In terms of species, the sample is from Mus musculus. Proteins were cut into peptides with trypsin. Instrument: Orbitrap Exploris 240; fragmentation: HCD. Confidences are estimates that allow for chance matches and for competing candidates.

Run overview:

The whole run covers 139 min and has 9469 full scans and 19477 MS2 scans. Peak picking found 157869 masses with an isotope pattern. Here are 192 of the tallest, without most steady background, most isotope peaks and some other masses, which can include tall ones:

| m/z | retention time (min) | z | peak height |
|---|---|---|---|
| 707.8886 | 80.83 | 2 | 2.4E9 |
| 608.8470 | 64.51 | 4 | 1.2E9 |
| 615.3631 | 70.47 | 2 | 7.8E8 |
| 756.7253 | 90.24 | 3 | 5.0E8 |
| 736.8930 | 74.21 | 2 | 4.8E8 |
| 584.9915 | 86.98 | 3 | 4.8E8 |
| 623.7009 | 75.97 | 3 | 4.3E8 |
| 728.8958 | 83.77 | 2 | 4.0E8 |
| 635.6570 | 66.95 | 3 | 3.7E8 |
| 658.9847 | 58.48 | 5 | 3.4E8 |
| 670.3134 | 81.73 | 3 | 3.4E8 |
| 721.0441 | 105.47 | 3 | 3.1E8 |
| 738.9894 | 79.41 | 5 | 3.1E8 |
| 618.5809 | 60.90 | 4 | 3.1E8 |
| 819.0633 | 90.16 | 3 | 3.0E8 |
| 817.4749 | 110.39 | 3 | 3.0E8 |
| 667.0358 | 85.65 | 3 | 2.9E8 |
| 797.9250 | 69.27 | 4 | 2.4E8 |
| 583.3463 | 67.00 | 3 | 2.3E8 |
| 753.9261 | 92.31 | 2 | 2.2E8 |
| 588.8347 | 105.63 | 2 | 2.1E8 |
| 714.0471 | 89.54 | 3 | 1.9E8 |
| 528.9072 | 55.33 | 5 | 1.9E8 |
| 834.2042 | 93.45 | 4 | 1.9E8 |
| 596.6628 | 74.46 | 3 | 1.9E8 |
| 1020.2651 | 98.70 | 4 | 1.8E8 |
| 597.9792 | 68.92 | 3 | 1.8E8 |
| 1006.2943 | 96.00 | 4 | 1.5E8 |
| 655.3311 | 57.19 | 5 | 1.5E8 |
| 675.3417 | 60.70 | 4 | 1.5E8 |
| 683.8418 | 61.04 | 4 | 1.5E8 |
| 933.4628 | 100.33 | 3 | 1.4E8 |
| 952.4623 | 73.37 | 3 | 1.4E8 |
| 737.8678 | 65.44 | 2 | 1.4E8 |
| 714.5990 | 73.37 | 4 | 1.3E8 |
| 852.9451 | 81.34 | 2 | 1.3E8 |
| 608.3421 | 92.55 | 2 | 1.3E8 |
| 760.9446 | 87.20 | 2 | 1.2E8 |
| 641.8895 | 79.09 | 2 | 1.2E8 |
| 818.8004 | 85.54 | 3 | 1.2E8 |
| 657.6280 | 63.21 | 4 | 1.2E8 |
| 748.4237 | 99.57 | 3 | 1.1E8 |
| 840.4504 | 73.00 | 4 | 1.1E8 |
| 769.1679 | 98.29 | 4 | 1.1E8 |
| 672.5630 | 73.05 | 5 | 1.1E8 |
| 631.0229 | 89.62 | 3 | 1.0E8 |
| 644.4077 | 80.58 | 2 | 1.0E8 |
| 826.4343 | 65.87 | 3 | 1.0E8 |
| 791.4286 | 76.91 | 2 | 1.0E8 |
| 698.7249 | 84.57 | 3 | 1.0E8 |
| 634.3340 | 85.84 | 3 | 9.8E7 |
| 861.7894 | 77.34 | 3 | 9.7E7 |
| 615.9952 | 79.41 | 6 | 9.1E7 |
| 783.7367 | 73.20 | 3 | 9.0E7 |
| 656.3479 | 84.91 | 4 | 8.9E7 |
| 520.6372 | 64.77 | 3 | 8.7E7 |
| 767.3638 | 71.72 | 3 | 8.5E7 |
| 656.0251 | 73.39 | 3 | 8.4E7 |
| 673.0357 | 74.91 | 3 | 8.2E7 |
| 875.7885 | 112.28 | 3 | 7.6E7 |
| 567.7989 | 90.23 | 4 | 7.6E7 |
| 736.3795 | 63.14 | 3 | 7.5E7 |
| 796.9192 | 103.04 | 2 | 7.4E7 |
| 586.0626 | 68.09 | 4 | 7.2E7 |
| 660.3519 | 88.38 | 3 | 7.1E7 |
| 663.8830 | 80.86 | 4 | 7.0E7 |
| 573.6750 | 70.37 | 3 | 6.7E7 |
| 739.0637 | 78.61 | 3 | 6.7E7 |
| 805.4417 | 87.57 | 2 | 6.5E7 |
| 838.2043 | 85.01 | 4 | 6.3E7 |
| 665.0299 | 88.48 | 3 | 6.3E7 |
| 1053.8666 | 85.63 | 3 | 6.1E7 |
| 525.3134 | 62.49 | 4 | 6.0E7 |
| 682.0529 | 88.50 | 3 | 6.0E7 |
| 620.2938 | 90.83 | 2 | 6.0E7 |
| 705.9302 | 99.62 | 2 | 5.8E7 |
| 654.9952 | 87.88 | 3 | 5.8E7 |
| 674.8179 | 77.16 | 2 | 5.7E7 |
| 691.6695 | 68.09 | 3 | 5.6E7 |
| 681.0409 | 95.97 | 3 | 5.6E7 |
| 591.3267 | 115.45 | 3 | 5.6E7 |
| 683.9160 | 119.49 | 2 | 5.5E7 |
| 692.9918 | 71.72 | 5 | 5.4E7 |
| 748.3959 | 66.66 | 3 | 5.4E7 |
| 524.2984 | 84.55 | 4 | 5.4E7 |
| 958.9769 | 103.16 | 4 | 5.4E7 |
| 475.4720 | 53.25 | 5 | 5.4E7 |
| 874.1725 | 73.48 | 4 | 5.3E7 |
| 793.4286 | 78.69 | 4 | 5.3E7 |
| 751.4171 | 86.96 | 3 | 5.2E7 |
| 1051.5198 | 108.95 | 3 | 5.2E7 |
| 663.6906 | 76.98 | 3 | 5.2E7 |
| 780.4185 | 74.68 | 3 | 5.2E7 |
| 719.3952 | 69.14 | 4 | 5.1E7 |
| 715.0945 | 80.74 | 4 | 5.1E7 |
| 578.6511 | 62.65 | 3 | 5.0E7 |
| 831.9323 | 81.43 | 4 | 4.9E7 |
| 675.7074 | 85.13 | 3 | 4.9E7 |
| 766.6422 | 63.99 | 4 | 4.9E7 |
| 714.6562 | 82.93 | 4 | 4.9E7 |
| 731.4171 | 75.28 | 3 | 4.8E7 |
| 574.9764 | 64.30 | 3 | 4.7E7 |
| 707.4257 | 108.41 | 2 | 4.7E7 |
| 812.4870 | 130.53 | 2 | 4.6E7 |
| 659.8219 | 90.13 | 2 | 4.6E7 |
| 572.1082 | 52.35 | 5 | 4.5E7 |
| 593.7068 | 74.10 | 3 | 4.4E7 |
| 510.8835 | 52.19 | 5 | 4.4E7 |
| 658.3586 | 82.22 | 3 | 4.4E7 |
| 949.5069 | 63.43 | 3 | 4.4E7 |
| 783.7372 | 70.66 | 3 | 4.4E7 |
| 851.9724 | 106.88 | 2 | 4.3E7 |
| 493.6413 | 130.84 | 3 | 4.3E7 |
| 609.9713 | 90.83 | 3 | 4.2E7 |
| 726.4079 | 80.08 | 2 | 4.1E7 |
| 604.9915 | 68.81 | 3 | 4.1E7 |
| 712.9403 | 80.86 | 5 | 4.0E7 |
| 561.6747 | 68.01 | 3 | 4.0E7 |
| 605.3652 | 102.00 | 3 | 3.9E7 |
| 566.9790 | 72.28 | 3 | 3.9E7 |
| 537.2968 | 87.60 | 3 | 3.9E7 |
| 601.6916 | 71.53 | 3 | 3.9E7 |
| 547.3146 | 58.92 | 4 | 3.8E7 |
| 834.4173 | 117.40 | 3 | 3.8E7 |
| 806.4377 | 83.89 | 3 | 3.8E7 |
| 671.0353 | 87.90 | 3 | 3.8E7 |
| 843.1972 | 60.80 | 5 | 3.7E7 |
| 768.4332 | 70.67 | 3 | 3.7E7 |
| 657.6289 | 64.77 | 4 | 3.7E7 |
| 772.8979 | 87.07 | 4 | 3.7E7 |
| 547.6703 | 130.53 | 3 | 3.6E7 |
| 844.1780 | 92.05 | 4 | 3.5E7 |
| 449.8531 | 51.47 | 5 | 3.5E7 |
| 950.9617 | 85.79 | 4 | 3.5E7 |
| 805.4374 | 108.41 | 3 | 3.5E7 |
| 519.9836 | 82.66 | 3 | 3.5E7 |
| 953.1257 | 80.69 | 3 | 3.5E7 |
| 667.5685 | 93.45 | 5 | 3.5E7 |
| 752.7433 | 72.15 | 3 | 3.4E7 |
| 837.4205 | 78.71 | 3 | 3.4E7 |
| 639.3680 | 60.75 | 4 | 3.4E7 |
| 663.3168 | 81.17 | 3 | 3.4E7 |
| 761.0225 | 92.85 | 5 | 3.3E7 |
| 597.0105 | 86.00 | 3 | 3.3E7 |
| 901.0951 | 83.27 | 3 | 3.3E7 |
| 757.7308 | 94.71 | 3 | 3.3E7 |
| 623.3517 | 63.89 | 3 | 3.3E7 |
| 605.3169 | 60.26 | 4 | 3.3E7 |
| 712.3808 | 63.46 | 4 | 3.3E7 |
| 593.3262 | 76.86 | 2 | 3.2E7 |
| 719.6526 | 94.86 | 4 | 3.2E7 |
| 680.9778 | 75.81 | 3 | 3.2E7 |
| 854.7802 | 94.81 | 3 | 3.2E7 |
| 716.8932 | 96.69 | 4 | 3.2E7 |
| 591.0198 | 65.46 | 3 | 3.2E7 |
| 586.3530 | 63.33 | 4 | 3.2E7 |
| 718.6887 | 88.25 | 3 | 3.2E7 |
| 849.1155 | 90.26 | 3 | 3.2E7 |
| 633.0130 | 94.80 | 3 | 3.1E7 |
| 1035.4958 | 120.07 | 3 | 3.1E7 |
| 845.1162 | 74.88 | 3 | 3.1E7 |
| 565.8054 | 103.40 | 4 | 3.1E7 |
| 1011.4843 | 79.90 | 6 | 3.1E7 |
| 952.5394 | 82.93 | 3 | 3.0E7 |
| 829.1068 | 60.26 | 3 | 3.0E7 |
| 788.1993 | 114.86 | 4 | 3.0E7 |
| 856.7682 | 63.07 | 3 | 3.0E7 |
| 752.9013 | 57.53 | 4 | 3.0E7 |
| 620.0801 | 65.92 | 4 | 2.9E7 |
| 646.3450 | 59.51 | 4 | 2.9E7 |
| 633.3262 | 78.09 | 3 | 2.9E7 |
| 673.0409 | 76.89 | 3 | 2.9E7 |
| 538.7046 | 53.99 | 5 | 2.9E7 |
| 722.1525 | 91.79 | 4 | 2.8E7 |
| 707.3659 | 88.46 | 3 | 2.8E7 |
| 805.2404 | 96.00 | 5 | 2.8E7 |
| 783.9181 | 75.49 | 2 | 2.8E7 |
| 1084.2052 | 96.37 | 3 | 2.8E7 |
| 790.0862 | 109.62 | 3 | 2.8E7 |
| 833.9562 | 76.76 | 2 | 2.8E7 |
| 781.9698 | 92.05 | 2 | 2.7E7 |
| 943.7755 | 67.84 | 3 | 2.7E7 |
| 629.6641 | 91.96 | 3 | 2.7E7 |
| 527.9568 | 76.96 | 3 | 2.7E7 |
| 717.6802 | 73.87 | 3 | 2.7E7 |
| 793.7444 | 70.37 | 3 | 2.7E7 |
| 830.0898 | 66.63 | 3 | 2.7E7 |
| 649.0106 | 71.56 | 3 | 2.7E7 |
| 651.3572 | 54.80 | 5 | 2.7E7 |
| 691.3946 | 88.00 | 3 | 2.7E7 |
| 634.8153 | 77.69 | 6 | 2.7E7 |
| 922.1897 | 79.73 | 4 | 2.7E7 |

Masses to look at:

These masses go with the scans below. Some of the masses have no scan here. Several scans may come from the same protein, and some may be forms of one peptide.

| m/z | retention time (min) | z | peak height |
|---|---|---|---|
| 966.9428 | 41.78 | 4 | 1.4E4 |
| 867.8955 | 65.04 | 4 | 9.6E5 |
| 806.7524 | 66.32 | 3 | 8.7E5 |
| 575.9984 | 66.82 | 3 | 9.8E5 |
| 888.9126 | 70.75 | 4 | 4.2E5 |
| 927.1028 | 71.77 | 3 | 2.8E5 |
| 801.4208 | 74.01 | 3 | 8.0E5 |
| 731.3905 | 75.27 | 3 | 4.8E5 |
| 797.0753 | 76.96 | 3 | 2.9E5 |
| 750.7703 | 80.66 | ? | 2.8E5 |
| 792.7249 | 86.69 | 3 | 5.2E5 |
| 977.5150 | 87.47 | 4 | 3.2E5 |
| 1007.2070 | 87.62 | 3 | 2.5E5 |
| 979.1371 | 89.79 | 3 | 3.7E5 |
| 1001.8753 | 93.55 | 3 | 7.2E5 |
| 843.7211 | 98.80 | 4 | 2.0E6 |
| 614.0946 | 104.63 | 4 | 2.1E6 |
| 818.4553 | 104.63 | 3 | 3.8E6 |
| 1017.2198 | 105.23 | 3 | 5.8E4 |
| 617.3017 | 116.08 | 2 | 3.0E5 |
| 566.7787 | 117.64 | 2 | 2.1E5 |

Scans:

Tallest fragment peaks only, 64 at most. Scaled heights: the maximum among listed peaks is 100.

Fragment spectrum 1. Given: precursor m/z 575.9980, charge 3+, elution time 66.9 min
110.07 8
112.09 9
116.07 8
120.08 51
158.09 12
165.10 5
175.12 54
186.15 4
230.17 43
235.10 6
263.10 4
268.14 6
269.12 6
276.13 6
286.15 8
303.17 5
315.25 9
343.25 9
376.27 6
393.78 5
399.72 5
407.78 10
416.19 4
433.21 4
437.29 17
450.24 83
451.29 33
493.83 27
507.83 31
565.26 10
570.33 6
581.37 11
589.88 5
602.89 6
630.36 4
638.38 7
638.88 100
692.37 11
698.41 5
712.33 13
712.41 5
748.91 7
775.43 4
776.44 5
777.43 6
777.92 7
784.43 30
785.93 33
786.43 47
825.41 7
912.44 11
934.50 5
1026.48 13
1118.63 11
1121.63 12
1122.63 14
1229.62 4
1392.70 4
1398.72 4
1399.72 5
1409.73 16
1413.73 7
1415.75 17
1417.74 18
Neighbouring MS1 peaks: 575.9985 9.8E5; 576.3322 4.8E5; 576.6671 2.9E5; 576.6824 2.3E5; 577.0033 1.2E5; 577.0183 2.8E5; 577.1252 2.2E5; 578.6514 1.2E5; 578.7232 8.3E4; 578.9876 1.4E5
Interpreted peaks: [(175.12, "y1 +R"), (303.17, "y2 +Q"), (450.24, "y3 +F"), (565.26, "y4 +D"), (712.33, "y5 +F"), (825.41, "y6 +L"), (912.44, "y7 +S"), (1026.48, "y8 +N"), (692.37, "y9 2+ +K[TMT6plex]"), (343.25, "b1 +[TMT6plex]-L"), (407.78, "b3 2+ +K[TMT6plex]N"), (451.29, "b4 2+ +S"), (507.83, "b5 2+ +L"), (581.37, "b6 2+ +F"), (638.88, "b7 2+ +D"), (712.41, "b8 2+ +F"), (776.44, "b9 2+ +Q"), (158.09, "y1-NH3"), (286.15, "y2-NH3"), (433.21, "y3-NH3"), (630.36, "b7-NH3 2+"), (315.25, "a1"), (570.33, "parent-NH3 3+"), (235.10, "FD-CO internal"), (263.10, "FD internal"), (276.13, "FQ internal"), (112.09, "immonium R-NH3"), (120.08, "immonium F"), (230.17, "tag ion")]
Likeliest peptide: [TMT6plex]-LK[TMT6plex]NSLFDFQR (near certain)
Protein: Fibrinogen alpha chain (Fga, E9PV24)

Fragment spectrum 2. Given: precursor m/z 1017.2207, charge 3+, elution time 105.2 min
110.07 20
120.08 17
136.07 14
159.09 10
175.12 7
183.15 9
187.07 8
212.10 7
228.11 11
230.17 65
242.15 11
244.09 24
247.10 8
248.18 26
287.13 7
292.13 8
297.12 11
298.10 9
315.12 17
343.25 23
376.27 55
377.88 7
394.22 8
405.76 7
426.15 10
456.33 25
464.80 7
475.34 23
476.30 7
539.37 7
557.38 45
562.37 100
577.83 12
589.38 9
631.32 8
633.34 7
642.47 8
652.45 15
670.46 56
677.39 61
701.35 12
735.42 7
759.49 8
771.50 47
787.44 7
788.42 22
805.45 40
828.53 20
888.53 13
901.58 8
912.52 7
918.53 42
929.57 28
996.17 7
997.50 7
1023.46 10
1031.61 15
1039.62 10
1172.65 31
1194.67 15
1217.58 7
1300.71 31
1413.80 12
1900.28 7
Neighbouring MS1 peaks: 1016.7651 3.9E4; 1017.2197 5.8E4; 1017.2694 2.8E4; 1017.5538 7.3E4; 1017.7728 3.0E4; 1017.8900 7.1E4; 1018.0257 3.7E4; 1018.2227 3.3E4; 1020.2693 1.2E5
Interpreted peaks: [(376.27, "y1 +K[TMT6plex]"), (475.34, "y2 +V"), (562.37, "y3 +S"), (677.39, "y4 +N[Deamidated]"), (805.45, "y5 +Q"), (918.53, "y6 +L"), (1031.61, "y7 +L"), (1194.67, "y8 +Y"), (343.25, "b1 +[TMT6plex]-I"), (456.33, "b2 +I"), (557.38, "b3 +T"), (670.46, "b4 +I"), (771.50, "b5 +T"), (828.53, "b6 +G"), (929.57, "b7 +T"), (1172.65, "b9 +QD"), (1300.71, "b10 +Q"), (1413.80, "b11 +I"), (787.44, "y5-H2O"), (788.42, "y5-NH3"), (394.22, "y5-H2O 2+"), (539.37, "b3-H2O"), (652.45, "b4-H2O"), (1039.62, "b8-H2O"), (642.47, "a4"), (901.58, "a7"), (187.07, "N[Deamidated]A internal"), (242.15, "QI internal"), (244.09, "QD internal"), (287.13, "GTQ internal"), (292.13, "QY internal"), (315.12, "QN[Deamidated]A internal"), (136.07, "immonium Y"), (230.17, "tag ion")]
Likeliest peptide: [TMT6plex]-IITITGTQDQIQN[Deamidated]AQYLLQN[Deamidated]SVK[TMT6plex] (toss-up); [TMT6plex]-IITITGTQDQIQNAQYLLQN[Deamidated]SVK[TMT6plex] as its M+1 isotope (long shot); [TMT6plex]-IITITGTQDQIQ[Deamidated]NAQYLLQN[Deamidated]SVK[TMT6plex] (long shot); [TMT6plex]-IITITGTQDQIQNAQ[Deamidated]YLLQN[Deamidated]SVK[TMT6plex] (long shot)
Protein: Heterogeneous nuclear ribonucleoprotein K (Hnrnpk, P61979)

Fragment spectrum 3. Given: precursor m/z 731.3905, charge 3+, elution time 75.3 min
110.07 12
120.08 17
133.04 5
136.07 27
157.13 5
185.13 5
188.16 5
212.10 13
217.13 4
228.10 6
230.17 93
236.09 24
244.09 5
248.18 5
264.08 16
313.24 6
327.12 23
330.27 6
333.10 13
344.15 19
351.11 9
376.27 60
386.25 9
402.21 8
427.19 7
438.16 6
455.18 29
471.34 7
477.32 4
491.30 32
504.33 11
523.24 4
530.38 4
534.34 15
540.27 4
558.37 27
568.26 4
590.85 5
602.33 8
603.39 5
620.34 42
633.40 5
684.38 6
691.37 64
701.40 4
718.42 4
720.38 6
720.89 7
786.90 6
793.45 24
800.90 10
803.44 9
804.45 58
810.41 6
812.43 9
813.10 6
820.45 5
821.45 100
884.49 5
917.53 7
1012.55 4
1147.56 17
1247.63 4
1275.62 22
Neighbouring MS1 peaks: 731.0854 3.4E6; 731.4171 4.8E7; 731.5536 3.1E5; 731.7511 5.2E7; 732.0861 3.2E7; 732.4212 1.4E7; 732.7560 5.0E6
Interpreted peaks: [(376.27, "y1 +K[TMT6plex]"), (491.30, "y2 +D"), (620.34, "y3 +E"), (691.37, "y4 +A"), (804.45, "y5 +L"), (917.53, "y6 +I"), (821.45, "b4"), (1147.56, "b7 +PND"), (1275.62, "b8 +Q"), (602.33, "y3-H2O"), (803.44, "b4-H2O"), (793.45, "a4"), (1247.63, "a8"), (157.13, "LA-CO internal"), (185.13, "LA internal"), (212.10, "PN internal"), (244.09, "DQ internal"), (327.12, "PND internal"), (455.18, "PNDQ internal"), (568.26, "PNDQI internal"), (136.07, "immonium Y"), (230.17, "tag ion")]
Likeliest peptide: [TMT6plex]-YSLK[Succinyl]PNDQILAEDK[TMT6plex] (very likely)
Protein: Adenosine kinase (Adk, P55264)

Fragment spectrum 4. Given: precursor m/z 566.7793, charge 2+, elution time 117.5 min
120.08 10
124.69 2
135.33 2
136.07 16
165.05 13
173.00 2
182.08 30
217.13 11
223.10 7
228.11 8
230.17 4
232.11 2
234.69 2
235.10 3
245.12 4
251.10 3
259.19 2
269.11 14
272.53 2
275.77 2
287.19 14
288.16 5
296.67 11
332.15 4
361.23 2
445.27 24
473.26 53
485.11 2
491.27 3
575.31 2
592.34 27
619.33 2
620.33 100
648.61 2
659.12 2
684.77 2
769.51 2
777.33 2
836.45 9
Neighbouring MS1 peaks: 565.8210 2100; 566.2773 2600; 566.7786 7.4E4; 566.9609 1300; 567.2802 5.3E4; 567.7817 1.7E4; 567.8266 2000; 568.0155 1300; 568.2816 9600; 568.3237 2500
Interpreted peaks: [(182.08, "y1 +Y"), (269.11, "y2 +S"), (287.19, "b1 +[TMT6plex]-G"), (473.26, "b2 +W"), (620.33, "b3 +F"), (251.10, "y2-H2O"), (259.19, "a1"), (445.27, "a2"), (592.34, "a3"), (217.13, "FP-CO internal"), (235.10, "FS internal"), (245.12, "FP internal"), (332.15, "PFS internal"), (120.08, "immonium F"), (136.07, "immonium Y"), (230.17, "tag ion")]
Likeliest peptide: [TMT6plex]-GWFPFSY (very likely)
Protein: BAR/IMD domain-containing adapter protein 2 (Baiap2, Q8BKX1)

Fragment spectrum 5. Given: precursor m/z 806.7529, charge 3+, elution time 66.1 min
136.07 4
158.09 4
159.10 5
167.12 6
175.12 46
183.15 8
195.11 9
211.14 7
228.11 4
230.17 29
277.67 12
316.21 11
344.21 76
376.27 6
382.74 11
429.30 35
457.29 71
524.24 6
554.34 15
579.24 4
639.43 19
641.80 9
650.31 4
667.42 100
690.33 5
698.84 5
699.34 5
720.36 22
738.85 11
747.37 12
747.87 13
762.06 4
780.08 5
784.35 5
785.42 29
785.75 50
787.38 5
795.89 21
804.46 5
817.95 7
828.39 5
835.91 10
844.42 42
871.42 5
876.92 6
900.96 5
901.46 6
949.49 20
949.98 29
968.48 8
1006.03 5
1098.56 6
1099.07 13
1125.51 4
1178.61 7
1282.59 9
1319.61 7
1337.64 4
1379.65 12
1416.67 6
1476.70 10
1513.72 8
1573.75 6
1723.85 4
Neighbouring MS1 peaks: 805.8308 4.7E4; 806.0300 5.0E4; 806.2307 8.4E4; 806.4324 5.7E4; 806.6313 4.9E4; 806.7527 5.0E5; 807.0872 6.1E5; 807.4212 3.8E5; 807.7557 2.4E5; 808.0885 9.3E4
Interpreted peaks: [(175.12, "y1 +R"), (524.24, "y4 +AYD"), (784.35, "y6 +LM[Oxidation]"), (344.21, "b1 +[TMT6plex]-N"), (457.29, "b2 +L"), (554.34, "b3 +P"), (667.42, "b4 +L"), (817.95, "b14 2+"), (158.09, "y1-NH3"), (720.36, "y6-CH4SO"), (316.21, "a1"), (429.30, "a2"), (639.43, "a4"), (785.42, "parent-CH4SO 3+"), (167.12, "PP-CO internal"), (183.15, "LP-CO internal"), (195.11, "PP internal"), (211.14, "LP internal"), (136.07, "immonium Y"), (230.17, "tag ion"), (785.75, "parent-CH4SO 3+ iso1")]
Likeliest peptide: [TMT6plex]-NLPLPPPPPPRGGDLM[Oxidation]AYDR (very likely)
Protein: Heterogeneous nuclear ribonucleoprotein K (Hnrnpk, P61979)

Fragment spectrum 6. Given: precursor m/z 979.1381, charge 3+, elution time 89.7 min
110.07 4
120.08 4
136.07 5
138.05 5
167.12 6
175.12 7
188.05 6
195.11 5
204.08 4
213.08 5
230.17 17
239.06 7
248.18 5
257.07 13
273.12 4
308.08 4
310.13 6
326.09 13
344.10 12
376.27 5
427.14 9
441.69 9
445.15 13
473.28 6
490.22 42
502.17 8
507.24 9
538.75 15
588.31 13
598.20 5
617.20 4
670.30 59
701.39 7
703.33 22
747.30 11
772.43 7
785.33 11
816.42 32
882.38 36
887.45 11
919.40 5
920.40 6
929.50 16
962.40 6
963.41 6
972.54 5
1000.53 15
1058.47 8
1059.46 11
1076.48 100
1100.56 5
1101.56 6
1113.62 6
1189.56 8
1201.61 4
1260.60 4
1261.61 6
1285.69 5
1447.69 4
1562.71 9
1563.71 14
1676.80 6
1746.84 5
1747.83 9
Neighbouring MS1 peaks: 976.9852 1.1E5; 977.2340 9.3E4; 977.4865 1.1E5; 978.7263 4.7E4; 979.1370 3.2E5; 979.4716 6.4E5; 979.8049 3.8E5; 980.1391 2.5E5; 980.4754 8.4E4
Interpreted peaks: [(175.12, "y1 +R"), (507.24, "y5"), (670.30, "y6 +Y"), (785.33, "y7 +D"), (882.38, "y8 +P"), (441.69, "y8 2+"), (490.22, "y9 2+ +P"), (1076.48, "y10 +P"), (538.75, "y10 2+"), (1189.56, "y11 +L"), (1260.60, "y12 +A"), (1447.69, "b11"), (1562.71, "b12 +D"), (1746.84, "b14 +LA"), (962.40, "y9-NH3"), (1058.47, "y10-H2O"), (1059.46, "y10-NH3"), (167.12, "PP-CO internal"), (195.11, "PP internal"), (213.08, "PD internal"), (273.12, "TGN internal"), (310.13, "PPD internal"), (136.07, "immonium Y"), (230.17, "tag ion"), (963.41, "y9-NH3 iso1"), (1563.71, "b12 iso1"), (1747.83, "b14 iso1")]
Likeliest peptide: [TMT6plex]-SSSTGNLLDK[Succinyl]DDLALPPPDYGTSSR (toss-up)
Protein: BAR/IMD domain-containing adapter protein 2 (Baiap2, Q8BKX1), if the peptide is right

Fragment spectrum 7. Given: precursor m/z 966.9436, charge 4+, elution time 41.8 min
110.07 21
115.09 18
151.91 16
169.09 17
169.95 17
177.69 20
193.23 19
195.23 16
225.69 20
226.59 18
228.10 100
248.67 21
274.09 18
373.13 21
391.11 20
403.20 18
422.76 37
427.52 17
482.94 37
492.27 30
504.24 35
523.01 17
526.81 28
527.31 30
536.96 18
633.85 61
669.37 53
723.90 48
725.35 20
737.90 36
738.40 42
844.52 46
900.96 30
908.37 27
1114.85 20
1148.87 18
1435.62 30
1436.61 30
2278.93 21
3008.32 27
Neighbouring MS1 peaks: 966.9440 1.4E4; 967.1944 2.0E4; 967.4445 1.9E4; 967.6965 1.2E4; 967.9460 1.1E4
Interpreted peaks: [(403.20, "y4"), (504.24, "y5 +T"), (1435.62, "y14"), (844.52, "b4"), (422.76, "b4 2+"), (526.81, "b6 2+ +AH"), (633.85, "b8 2+ +VD"), (669.37, "b9 2+ +A"), (737.90, "b10 2+ +H"), (492.27, "b10 3+"), (900.96, "b12 2+ +YY"), (373.13, "EQN[Deamidated] internal"), (110.07, "immonium H"), (527.31, "b6 2+ iso1"), (738.40, "b10 2+ iso1")]
Likeliest peptide: [TMT6plex]-K[TMT6plex]AADAHVDAHYYEQN[Deamidated]EQPTGTC[Carbamidomethyl]AAC[Carbamidomethyl]ITGGNR (toss-up); [TMT6plex]-K[TMT6plex]AADAHVDAHYYEQNEQ[Deamidated]PTGTC[Carbamidomethyl]AAC[Carbamidomethyl]ITGGNR (long shot); [TMT6plex]-K[TMT6plex]AADAHVDAHYYEQ[Deamidated]NEQPTGTC[Carbamidomethyl]AAC[Carbamidomethyl]ITGGNR (long shot); [TMT6plex]-K[TMT6plex]AADAHVDAHYYEQNEQPTGTC[Carbamidomethyl]AAC[Carbamidomethyl]ITGGNR as its M+1 isotope (long shot)
Protein: Adenosine kinase (Adk, P55264)

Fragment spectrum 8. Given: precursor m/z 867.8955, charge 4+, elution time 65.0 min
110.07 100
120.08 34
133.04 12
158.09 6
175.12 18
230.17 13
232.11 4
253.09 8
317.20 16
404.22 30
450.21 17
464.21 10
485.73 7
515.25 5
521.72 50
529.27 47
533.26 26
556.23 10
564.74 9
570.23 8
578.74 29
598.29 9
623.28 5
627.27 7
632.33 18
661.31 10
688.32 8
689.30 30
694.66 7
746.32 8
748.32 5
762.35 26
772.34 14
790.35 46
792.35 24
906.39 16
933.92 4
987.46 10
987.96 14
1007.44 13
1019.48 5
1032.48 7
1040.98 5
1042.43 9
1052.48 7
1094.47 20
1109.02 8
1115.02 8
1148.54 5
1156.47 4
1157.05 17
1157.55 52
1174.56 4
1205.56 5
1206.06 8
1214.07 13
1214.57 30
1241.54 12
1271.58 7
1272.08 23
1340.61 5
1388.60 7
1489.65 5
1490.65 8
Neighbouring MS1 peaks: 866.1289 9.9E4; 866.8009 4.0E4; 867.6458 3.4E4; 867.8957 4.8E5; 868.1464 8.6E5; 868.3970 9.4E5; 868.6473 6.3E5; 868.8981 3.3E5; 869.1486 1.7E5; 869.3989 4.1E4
Interpreted peaks: [(175.12, "y1 +R"), (404.22, "y4 +GTA"), (533.26, "y5 +E"), (632.33, "y6 +V"), (792.35, "y7 +C[Carbamidomethyl]"), (906.39, "y8 +N"), (1007.44, "y9 +T"), (1094.47, "y10 +S"), (1241.54, "y11 +F"), (1388.60, "y12 +F"), (1489.65, "y13 +T"), (987.46, "y17 2+"), (1157.05, "y20 2+ +PLE"), (1214.07, "y21 2+ +N"), (1271.58, "y22 2+ +D"), (317.20, "b1 +[TMT6plex]-S"), (529.27, "b3 +PD"), (689.30, "b4 +C[Carbamidomethyl]"), (790.35, "b5 +T"), (464.21, "b6 2+ +H"), (1042.43, "b7 +D"), (521.72, "b7 2+"), (1156.47, "b8 +N"), (578.74, "b8 2+"), (627.27, "b9 2+ +P"), (748.32, "b11 2+ +LE"), (933.92, "b14 2+ +TRN"), (1040.98, "b16 2+ +IT"), (158.09, "y1-NH3"), (515.25, "y5-H2O"), (1148.54, "y20-NH3 2+"), (1205.56, "y21-NH3 2+"), (772.34, "b5-H2O"), (570.23, "b8-NH3 2+"), (1032.48, "b16-NH3 2+"), (661.31, "a4"), (762.35, "a5"), (253.09, "HD internal"), (110.07, "immonium H"), (120.08, "immonium F"), (133.04, "immonium C(cam)"), (230.17, "tag ion"), (987.96, "y17 2+ iso1"), (1206.06, "y21-NH3 2+ iso1"), (1214.57, "y21 2+ iso1"), (1490.65, "y13 iso1")]
Likeliest peptide: [TMT6plex]-SPDC[Carbamidomethyl]THDNPLETRNITFFSTNC[Carbamidomethyl]VEGTAR (near certain)
Protein: Sodium/potassium-transporting ATPase subunit alpha-3 (Atp1a3, Q6PIC6)

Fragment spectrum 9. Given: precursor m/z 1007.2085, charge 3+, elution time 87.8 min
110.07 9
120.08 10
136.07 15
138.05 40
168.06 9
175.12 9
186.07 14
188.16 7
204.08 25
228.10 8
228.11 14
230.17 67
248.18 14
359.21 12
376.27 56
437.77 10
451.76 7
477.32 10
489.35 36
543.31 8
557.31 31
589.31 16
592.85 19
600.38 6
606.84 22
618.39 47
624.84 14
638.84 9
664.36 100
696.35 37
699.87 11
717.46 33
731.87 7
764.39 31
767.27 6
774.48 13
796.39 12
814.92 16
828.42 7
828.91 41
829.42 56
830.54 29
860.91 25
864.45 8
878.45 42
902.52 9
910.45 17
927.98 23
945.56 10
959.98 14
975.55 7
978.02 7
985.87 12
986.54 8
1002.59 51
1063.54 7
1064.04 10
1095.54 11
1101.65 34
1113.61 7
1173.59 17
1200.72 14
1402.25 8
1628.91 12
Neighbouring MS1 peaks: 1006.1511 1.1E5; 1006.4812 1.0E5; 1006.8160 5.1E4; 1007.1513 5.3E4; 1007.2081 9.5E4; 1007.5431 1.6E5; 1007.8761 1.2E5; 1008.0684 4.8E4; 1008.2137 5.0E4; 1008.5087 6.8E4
Interpreted peaks: [(376.27, "y1 +K[TMT6plex]"), (489.35, "y2 +I"), (618.39, "y3 +E"), (717.46, "y4 +V"), (830.54, "y5 +L"), (945.56, "y6 +D"), (1002.59, "y7 +G"), (1101.65, "y8 +V"), (1200.72, "y9 +V"), (1628.91, "y13"), (359.21, "b1 +[TMT6plex]-E"), (902.52, "b4 +GEK[TMT6plex]"), (451.76, "b4 2+"), (589.31, "b6 2+ +M[Oxidation]Q"), (638.84, "b7 2+ +V"), (696.35, "b8 2+ +N[Deamidated]"), (731.87, "b9 2+ +A"), (796.39, "b10 2+ +E"), (860.91, "b11 2+ +E"), (910.45, "b12 2+ +V"), (959.98, "b13 2+ +V"), (1095.54, "b16 2+ +VGD"), (600.38, "y3-H2O"), (1113.61, "b6-CH4SO"), (985.87, "parent-CH4SO 3+"), (230.17, "tag ion")]
Likeliest peptide: [TMT6plex]-EGEK[TMT6plex]M[Oxidation]QVN[Deamidated]AEEVVVGDLVEIK[TMT6plex] (near certain)
Protein: Sodium/potassium-transporting ATPase subunit alpha-3 (Atp1a3, Q6PIC6)

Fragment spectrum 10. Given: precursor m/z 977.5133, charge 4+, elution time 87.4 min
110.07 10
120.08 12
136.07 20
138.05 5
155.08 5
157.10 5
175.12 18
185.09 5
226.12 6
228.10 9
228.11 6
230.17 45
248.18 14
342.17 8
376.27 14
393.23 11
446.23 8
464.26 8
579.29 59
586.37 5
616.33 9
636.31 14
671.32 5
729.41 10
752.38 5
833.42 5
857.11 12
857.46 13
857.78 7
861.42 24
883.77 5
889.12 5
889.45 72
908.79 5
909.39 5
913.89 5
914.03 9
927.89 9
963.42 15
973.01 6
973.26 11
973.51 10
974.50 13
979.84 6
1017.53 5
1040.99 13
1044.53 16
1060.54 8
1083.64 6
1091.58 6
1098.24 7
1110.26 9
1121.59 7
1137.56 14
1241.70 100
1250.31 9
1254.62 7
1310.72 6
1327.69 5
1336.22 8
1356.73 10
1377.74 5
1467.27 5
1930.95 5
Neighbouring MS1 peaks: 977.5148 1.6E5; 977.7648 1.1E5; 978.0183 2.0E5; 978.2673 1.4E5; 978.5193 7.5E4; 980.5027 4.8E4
Interpreted peaks: [(175.12, "y1 +R"), (446.23, "y4 +SPS"), (616.33, "y6 +AV"), (729.41, "y7 +L"), (1083.64, "y10 +ILQ"), (1241.70, "y12 +GT"), (1356.73, "y13 +N[Deamidated]"), (914.03, "y15 2+ +IK[TMT6plex]"), (857.46, "y21 3+"), (1336.22, "y22 2+ +T"), (1467.27, "y24 2+ +YV"), (1110.26, "y28 3+"), (393.23, "b1 +[TMT6plex]-Y"), (464.26, "b2 +A"), (579.29, "b3 +D"), (636.31, "b4 +G"), (861.42, "b6 +PQ"), (974.50, "b7 +L"), (1137.56, "b8 +Y"), (1040.99, "b16 2+"), (889.45, "b19 3+ +IK[TMT6plex]N[Deamidated]"), (979.84, "b22 3+ +GTI"), (1017.53, "b23 3+ +L"), (1121.59, "b26 3+ +QLA"), (342.17, "y3-NH3"), (1327.69, "y22-NH3 2+"), (833.42, "a6"), (973.01, "parent-H2O 4+"), (973.26, "parent-NH3 4+"), (155.08, "GP internal"), (157.10, "SP-CO internal"), (185.09, "SP internal"), (226.12, "PQ internal"), (586.37, "DIK[TMT6plex] internal"), (136.07, "immonium Y"), (230.17, "tag ion"), (973.51, "parent-NH3 4+ iso1")]
Likeliest peptide: [TMT6plex]-YADGPQLYVTEQTRNDIK[TMT6plex]N[Deamidated]GTILQLAVSPSR (near certain)
Protein: Engulfment and cell motility protein 2 (Elmo2, Q8BHL5)

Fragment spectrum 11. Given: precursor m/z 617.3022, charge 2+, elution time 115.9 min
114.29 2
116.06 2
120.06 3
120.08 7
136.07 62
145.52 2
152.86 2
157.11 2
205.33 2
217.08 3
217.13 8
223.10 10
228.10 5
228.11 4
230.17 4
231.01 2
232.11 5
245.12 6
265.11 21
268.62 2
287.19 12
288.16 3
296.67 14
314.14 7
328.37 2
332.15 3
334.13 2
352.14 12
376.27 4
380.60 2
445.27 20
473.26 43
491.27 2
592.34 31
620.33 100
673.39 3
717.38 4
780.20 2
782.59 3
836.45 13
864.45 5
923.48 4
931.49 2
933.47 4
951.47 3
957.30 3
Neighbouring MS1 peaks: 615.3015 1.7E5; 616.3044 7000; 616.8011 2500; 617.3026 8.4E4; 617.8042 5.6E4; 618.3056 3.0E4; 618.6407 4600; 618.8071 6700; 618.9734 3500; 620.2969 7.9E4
Against scan 4, the neutral mass is about 101.05 Da heavier. Recurring here: that scan's b1, b2 and b3.
Interpreted peaks: [(120.06, "y1 +T"), (287.19, "b1 +[TMT6plex]-G"), (473.26, "b2 +W"), (620.33, "b3 +F"), (717.38, "b4 +P"), (864.45, "b5 +F"), (951.47, "b6 +S"), (265.11, "y2-H2O"), (352.14, "y3-H2O"), (933.47, "b6-H2O"), (445.27, "a2"), (592.34, "a3"), (836.45, "a5"), (923.48, "a6"), (217.13, "FP-CO internal"), (245.12, "FP internal"), (314.14, "PFS-H2O internal"), (332.15, "PFS internal"), (120.08, "immonium F"), (136.07, "immonium Y"), (230.17, "tag ion")]
Likeliest peptide: [TMT6plex]-GWFPFSYT (near certain)
Protein: BAR/IMD domain-containing adapter protein 2 (Baiap2, Q8BKX1)

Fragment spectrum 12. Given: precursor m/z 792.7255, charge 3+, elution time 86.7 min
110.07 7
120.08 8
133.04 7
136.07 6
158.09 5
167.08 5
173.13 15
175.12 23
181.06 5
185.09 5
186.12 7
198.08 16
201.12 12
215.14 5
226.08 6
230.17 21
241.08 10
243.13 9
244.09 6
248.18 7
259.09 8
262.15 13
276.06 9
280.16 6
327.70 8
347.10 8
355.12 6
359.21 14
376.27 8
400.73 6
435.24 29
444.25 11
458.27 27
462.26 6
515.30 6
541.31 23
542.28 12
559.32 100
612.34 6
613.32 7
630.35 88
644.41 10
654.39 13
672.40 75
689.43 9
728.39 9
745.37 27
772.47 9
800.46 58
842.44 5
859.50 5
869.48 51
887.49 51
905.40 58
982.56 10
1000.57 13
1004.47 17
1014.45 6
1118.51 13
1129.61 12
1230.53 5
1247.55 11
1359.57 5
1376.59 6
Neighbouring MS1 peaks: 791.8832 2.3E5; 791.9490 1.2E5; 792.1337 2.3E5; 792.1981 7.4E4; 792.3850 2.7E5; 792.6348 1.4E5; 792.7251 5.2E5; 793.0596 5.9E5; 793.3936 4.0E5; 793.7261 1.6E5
Interpreted peaks: [(175.12, "y1 +R"), (262.15, "y2 +S"), (462.26, "y4 +SL"), (559.32, "y5 +P"), (280.16, "y5 2+"), (630.35, "y6 +A"), (745.37, "y7 +D"), (905.40, "y8 +C[Carbamidomethyl]"), (1004.47, "y9 +V"), (1118.51, "y10 +N"), (1247.55, "y11 +E"), (1376.59, "y12 +E"), (359.21, "b1 +[TMT6plex]-E"), (458.27, "b2 +V"), (672.40, "b4 +TL"), (800.46, "b5 +Q"), (887.49, "b6 +S"), (1000.57, "b7 +L"), (1129.61, "b8 +E"), (158.09, "y1-NH3"), (444.25, "y4-H2O"), (542.28, "y5-NH3"), (612.34, "y6-H2O"), (613.32, "y6-NH3"), (1230.53, "y11-NH3"), (1359.57, "y12-NH3"), (541.31, "b3-H2O"), (654.39, "b4-H2O"), (869.48, "b6-H2O"), (982.56, "b7-H2O"), (644.41, "a4"), (772.47, "a5"), (859.50, "a6"), (167.08, "PS-H2O internal"), (173.13, "VT-CO internal"), (185.09, "PS internal"), (201.12, "VT internal"), (215.14, "TL internal"), (226.08, "EN-H2O internal"), (241.08, "EE-H2O internal"), (243.13, "LE internal"), (244.09, "EN internal"), (259.09, "EE internal"), (276.06, "C[Carbamidomethyl]D internal"), (347.10, "C[Carbamidomethyl]DA internal"), (133.04, "immonium C(cam)"), (230.17, "tag ion")]
Likeliest peptide: [TMT6plex]-EVTLQSLEENVC[Carbamidomethyl]DAPSLSR (near certain)
Protein: Microtubule-associated serine/threonine-protein kinase 4 (Mast4, Q811L6)

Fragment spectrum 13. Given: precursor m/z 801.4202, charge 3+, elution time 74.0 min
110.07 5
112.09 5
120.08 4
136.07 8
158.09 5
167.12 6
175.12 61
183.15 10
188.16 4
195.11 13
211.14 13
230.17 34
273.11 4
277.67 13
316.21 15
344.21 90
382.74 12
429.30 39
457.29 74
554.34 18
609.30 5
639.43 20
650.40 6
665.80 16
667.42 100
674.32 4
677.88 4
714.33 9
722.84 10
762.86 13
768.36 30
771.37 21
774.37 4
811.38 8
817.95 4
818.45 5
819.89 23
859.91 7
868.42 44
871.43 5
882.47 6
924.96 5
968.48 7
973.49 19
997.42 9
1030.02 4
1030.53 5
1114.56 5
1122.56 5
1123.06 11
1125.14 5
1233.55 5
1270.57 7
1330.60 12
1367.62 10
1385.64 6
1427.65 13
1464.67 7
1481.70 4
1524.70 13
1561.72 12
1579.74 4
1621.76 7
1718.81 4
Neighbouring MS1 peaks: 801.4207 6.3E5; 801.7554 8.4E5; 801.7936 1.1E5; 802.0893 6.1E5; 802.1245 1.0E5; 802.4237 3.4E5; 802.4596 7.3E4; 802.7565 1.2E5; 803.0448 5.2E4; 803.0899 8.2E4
Against scan 5, the neutral mass is about 16.00 Da lighter. Shared peaks include scan 5's b1, b2, b3, b4, b14 2+ and y1. Moved by the same mass: that scan's y6 to 768.36.
Interpreted peaks: [(175.12, "y1 +R"), (768.36, "y6"), (997.42, "y9 +GGD"), (674.32, "y12 2+ +PPR"), (722.84, "y13 2+ +P"), (771.37, "y14 2+ +P"), (819.89, "y15 2+ +P"), (868.42, "y16 2+ +P"), (924.96, "y17 2+ +L"), (973.49, "y18 2+ +P"), (1030.02, "y19 2+ +L"), (344.21, "b1 +[TMT6plex]-N"), (457.29, "b2 +L"), (554.34, "b3 +P"), (667.42, "b4 +L"), (817.95, "b14 2+"), (158.09, "y1-NH3"), (273.11, "y2-NH3"), (1233.55, "y11-NH3"), (1330.60, "y12-NH3"), (665.80, "y12-NH3 2+"), (1427.65, "y13-NH3"), (714.33, "y13-NH3 2+"), (1524.70, "y14-NH3"), (762.86, "y14-NH3 2+"), (1621.76, "y15-NH3"), (811.38, "y15-NH3 2+"), (1718.81, "y16-NH3"), (859.91, "y16-NH3 2+"), (650.40, "b4-NH3"), (316.21, "a1"), (429.30, "a2"), (639.43, "a4"), (167.12, "PP-CO internal"), (183.15, "LP-CO internal"), (195.11, "PP internal"), (211.14, "LP internal"), (112.09, "immonium R-NH3"), (136.07, "immonium Y"), (230.17, "tag ion"), (818.45, "b14 2+ iso1"), (1030.53, "y19 2+ iso1")]
Likeliest peptide: [TMT6plex]-NLPLPPPPPPRGGDLMAYDR (near certain)
Protein: Heterogeneous nuclear ribonucleoprotein K (Hnrnpk, P61979)

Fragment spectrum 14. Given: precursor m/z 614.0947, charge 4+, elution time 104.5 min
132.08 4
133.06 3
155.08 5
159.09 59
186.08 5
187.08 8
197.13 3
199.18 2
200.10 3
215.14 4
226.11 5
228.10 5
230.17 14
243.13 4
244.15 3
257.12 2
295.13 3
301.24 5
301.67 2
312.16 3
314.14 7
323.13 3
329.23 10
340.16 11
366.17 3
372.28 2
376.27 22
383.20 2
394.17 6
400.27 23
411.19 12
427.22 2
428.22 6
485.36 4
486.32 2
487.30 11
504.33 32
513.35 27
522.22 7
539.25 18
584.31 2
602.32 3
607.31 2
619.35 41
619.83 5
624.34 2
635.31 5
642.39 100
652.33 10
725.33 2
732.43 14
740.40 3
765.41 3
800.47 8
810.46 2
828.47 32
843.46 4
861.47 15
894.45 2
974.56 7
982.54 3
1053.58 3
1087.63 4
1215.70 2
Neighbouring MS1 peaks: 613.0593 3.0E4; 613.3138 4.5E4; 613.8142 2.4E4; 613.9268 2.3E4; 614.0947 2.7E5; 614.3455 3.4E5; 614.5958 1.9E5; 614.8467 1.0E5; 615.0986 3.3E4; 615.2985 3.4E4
Interpreted peaks: [(376.27, "y1 +K[TMT6plex]"), (504.33, "y2 +Q"), (619.35, "y3 +D"), (732.43, "y4 +I"), (861.47, "y5 +E"), (974.56, "y6 +L"), (1087.63, "y7 +L"), (1215.70, "y8 +Q"), (329.23, "b1 +[TMT6plex]-V"), (400.27, "b2 +A"), (513.35, "b3 +I"), (642.39, "b4 +E"), (828.47, "b5 +W"), (982.54, "b7 +PG"), (1053.58, "b8 +A"), (486.32, "y2-H2O"), (487.30, "y2-NH3"), (244.15, "y2-NH3 2+"), (602.32, "y3-NH3"), (301.67, "y3-NH3 2+"), (843.46, "y5-H2O"), (810.46, "b5-H2O"), (301.24, "a1"), (372.28, "a2"), (485.36, "a3"), (800.47, "a5"), (155.08, "PG internal"), (186.08, "AN internal"), (200.10, "AQ internal"), (215.14, "IE-CO internal"), (226.11, "PGA internal"), (243.13, "IE internal"), (257.12, "ANA internal"), (314.14, "NAQ internal"), (340.16, "PGAN internal"), (411.19, "PGANA internal"), (427.22, "NAQL internal"), (539.25, "PGANAQ internal"), (159.09, "immonium W"), (230.17, "tag ion")]
Likeliest peptide: [TMT6plex]-VAIEWPGANAQLLEIDQK[TMT6plex] (near certain)
Protein: Engulfment and cell motility protein 2 (Elmo2, Q8BHL5)

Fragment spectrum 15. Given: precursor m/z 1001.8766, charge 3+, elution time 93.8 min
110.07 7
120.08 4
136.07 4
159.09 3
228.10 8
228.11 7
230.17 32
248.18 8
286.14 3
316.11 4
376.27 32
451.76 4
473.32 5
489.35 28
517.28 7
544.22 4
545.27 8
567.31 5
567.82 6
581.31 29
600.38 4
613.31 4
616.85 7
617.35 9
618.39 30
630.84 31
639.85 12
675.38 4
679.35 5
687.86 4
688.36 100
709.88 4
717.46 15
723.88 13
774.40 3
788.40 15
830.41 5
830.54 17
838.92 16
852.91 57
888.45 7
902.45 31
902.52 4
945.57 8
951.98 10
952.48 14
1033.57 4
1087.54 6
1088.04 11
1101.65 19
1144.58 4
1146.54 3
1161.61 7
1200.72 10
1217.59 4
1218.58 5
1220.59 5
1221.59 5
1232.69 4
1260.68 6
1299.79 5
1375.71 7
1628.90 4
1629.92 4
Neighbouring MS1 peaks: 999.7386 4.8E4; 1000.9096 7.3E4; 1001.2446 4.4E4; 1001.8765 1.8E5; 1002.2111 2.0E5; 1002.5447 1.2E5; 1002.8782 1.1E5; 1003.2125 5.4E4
Compared with scan 9, the neutral mass is about 16.00 Da lighter. The peaks in common include scan 9's y2, y3, y4, y5, y6, y8, y9 and y13. Moved by the same mass, divided by the ion's charge: scan 9's b6 2+ to 581.31, b7 2+ to 630.84, b8 2+ to 688.36, b9 2+ to 723.88, b10 2+ to 788.40.
Interpreted peaks: [(376.27, "y1 +K[TMT6plex]"), (489.35, "y2 +I"), (618.39, "y3 +E"), (717.46, "y4 +V"), (830.54, "y5 +L"), (945.57, "y6 +D"), (1101.65, "y8 +VG"), (1200.72, "y9 +V"), (1299.79, "y10 +V"), (1628.90, "y13 +AEE"), (545.27, "b3 +[TMT6plex]-EGE"), (902.52, "b4 +K[TMT6plex]"), (451.76, "b4 2+"), (1033.57, "b5 +M"), (517.28, "b5 2+"), (1161.61, "b6 +Q"), (581.31, "b6 2+"), (1260.68, "b7 +V"), (630.84, "b7 2+"), (1375.71, "b8 +N[Deamidated]"), (688.36, "b8 2+"), (723.88, "b9 2+ +A"), (788.40, "b10 2+ +E"), (852.91, "b11 2+ +E"), (902.45, "b12 2+ +V"), (951.98, "b13 2+ +V"), (1087.54, "b16 2+ +VGD"), (600.38, "y3-H2O"), (1144.58, "b6-NH3"), (679.35, "b8-H2O 2+"), (1232.69, "a7"), (286.14, "VN[Deamidated]A internal"), (316.11, "N[Deamidated]AE internal"), (617.35, "K[TMT6plex]MQ internal"), (230.17, "tag ion"), (952.48, "b13 2+ iso1"), (1088.04, "b16 2+ iso1")]
Likeliest peptide: [TMT6plex]-EGEK[TMT6plex]MQVN[Deamidated]AEEVVVGDLVEIK[TMT6plex] (near certain)
Protein: Sodium/potassium-transporting ATPase subunit alpha-3 (Atp1a3, Q6PIC6)

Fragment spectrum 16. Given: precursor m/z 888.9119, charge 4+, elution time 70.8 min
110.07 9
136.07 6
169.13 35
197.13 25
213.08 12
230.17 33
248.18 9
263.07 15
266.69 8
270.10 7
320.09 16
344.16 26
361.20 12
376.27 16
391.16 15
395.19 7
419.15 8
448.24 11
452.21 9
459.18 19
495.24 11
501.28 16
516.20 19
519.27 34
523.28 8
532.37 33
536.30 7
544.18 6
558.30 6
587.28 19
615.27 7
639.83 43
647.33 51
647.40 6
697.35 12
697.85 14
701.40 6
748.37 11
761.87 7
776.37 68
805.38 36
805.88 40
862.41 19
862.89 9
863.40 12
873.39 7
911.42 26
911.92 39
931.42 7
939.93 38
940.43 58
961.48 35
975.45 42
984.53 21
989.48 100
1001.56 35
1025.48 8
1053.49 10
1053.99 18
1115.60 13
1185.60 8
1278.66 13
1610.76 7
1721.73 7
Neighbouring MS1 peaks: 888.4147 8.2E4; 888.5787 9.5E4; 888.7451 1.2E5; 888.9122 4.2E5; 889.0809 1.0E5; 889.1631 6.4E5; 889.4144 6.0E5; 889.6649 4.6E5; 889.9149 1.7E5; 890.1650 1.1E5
Interpreted peaks: [(376.27, "y1 +K[TMT6plex]"), (532.37, "y2 +R"), (266.69, "y2 2+"), (647.40, "y3 +D"), (1001.56, "y6 +PWA"), (501.28, "y6 2+"), (1115.60, "y7 +N"), (558.30, "y7 2+"), (1278.66, "y8 +Y"), (639.83, "y8 2+"), (697.35, "y9 2+ +D"), (761.87, "y10 2+ +E"), (805.38, "y11 2+ +S"), (862.89, "y12 2+ +D"), (911.42, "y13 2+ +P"), (939.93, "y14 2+ +G"), (975.45, "y15 2+ +A"), (1053.49, "y17 2+ +GV"), (361.20, "b1 +[TMT6plex]-M"), (448.24, "b2 +S"), (519.27, "b3 +A"), (647.33, "b4 +Q"), (776.37, "b5 +E"), (989.48, "b7 +NV"), (1185.60, "b9 +PV"), (701.40, "y4-NH3"), (984.53, "y6-NH3"), (931.42, "y14-NH3 2+"), (873.39, "b6-NH3"), (748.37, "a5"), (961.48, "a7"), (169.13, "VP-CO internal"), (197.13, "VP internal"), (213.08, "PD internal"), (263.07, "M[Oxidation]N[Deamidated] internal"), (270.10, "GPD internal"), (320.09, "M[Oxidation]N[Deamidated]G internal"), (344.16, "PVM[Oxidation] internal"), (419.15, "VM[Oxidation]N[Deamidated]G internal"), (459.18, "PVM[Oxidation]N[Deamidated] internal"), (516.20, "PVM[Oxidation]N[Deamidated]G internal"), (544.18, "PDSED internal"), (615.27, "PVM[Oxidation]N[Deamidated]GV internal"), (136.07, "immonium Y"), (230.17, "tag ion"), (697.85, "y9 2+ iso1"), (805.88, "y11 2+ iso1"), (863.40, "y12 2+ iso1"), (911.92, "y13 2+ iso1"), (940.43, "y14 2+ iso1"), (1053.99, "y17 2+ iso1")]
Likeliest peptide: [TMT6plex]-MSAQENVPVM[Oxidation]N[Deamidated]GVAGPDSEDYNPWADRK[TMT6plex] (very likely)
Protein: BAR/IMD domain-containing adapter protein 2 (Baiap2, Q8BKX1)

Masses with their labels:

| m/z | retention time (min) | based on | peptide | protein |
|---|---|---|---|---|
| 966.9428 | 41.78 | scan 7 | [TMT6plex]-K[TMT6plex]AADAHVDAHYYEQN[Deamidated]EQPTGTC[Carbamidomethyl]AAC[Carbamidomethyl]ITGGNR (uncertain) | Adk |
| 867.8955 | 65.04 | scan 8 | [TMT6plex]-SPDC[Carbamidomethyl]THDNPLETRNITFFSTNC[Carbamidomethyl]VEGTAR | Atp1a3 |
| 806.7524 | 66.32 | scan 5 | [TMT6plex]-NLPLPPPPPPRGGDLM[Oxidation]AYDR | Hnrnpk |
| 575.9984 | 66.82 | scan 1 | [TMT6plex]-LK[TMT6plex]NSLFDFQR | Fga |
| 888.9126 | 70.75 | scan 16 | [TMT6plex]-MSAQENVPVM[Oxidation]N[Deamidated]GVAGPDSEDYNPWADRK[TMT6plex] | Baiap2 |
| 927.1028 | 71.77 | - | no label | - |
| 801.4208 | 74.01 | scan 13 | [TMT6plex]-NLPLPPPPPPRGGDLMAYDR | Hnrnpk |
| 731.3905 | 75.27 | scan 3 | [TMT6plex]-YSLK[Succinyl]PNDQILAEDK[TMT6plex] | Adk |
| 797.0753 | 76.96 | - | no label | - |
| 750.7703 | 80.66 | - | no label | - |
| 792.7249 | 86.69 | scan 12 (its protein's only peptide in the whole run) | [TMT6plex]-EVTLQSLEENVC[Carbamidomethyl]DAPSLSR | Mast4 (rests on one peptide) |
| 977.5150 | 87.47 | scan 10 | [TMT6plex]-YADGPQLYVTEQTRNDIK[TMT6plex]N[Deamidated]GTILQLAVSPSR | Elmo2 |
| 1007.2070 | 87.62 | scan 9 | [TMT6plex]-EGEK[TMT6plex]M[Oxidation]QVN[Deamidated]AEEVVVGDLVEIK[TMT6plex] | Atp1a3 |
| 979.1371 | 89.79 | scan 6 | [TMT6plex]-SSSTGNLLDK[Succinyl]DDLALPPPDYGTSSR (only a guess) | Baiap2, if the peptide is right |
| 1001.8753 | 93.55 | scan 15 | [TMT6plex]-EGEK[TMT6plex]MQVN[Deamidated]AEEVVVGDLVEIK[TMT6plex] | Atp1a3 |
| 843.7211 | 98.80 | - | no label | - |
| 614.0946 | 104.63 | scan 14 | [TMT6plex]-VAIEWPGANAQLLEIDQK[TMT6plex] | Elmo2 |
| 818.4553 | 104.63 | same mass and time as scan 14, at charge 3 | [TMT6plex]-VAIEWPGANAQLLEIDQK[TMT6plex] | Elmo2 |
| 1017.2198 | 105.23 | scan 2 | [TMT6plex]-IITITGTQDQIQN[Deamidated]AQYLLQN[Deamidated]SVK[TMT6plex] (modification uncertain) | Hnrnpk |
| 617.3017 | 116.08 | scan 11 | [TMT6plex]-GWFPFSYT | Baiap2 |
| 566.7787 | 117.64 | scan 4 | [TMT6plex]-GWFPFSY | Baiap2 |

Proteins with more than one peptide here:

- Scans 2, 5 and 13: 2 peptides of Heterogeneous nuclear ribonucleoprotein K (Hnrnpk, P61979). These scans cover residues 306-325 and 434-456 of its 463 residues.
- Scans 3 and 7: 2 peptides of Adenosine kinase (Adk, P55264). These scans cover residues 47-60 and 118-148 of its 361 residues.
- Scans 4, 11 and 16: 3 peptides of BAR/IMD domain-containing adapter protein 2 (Baiap2, Q8BKX1). These scans cover residues 291-318 and 426-433 of its 535 residues. Scan 6 may belong here too.
- Scans 8, 9 and 15: 2 peptides of Sodium/potassium-transporting ATPase subunit alpha-3 (Atp1a3, Q6PIC6). These scans cover residues 164-184 and 218-245 of its 1013 residues.
- Scans 10 and 14: 2 peptides of Engulfment and cell motility protein 2 (Elmo2, Q8BHL5). These scans cover residues 10-27 and 53-83 of its 732 residues.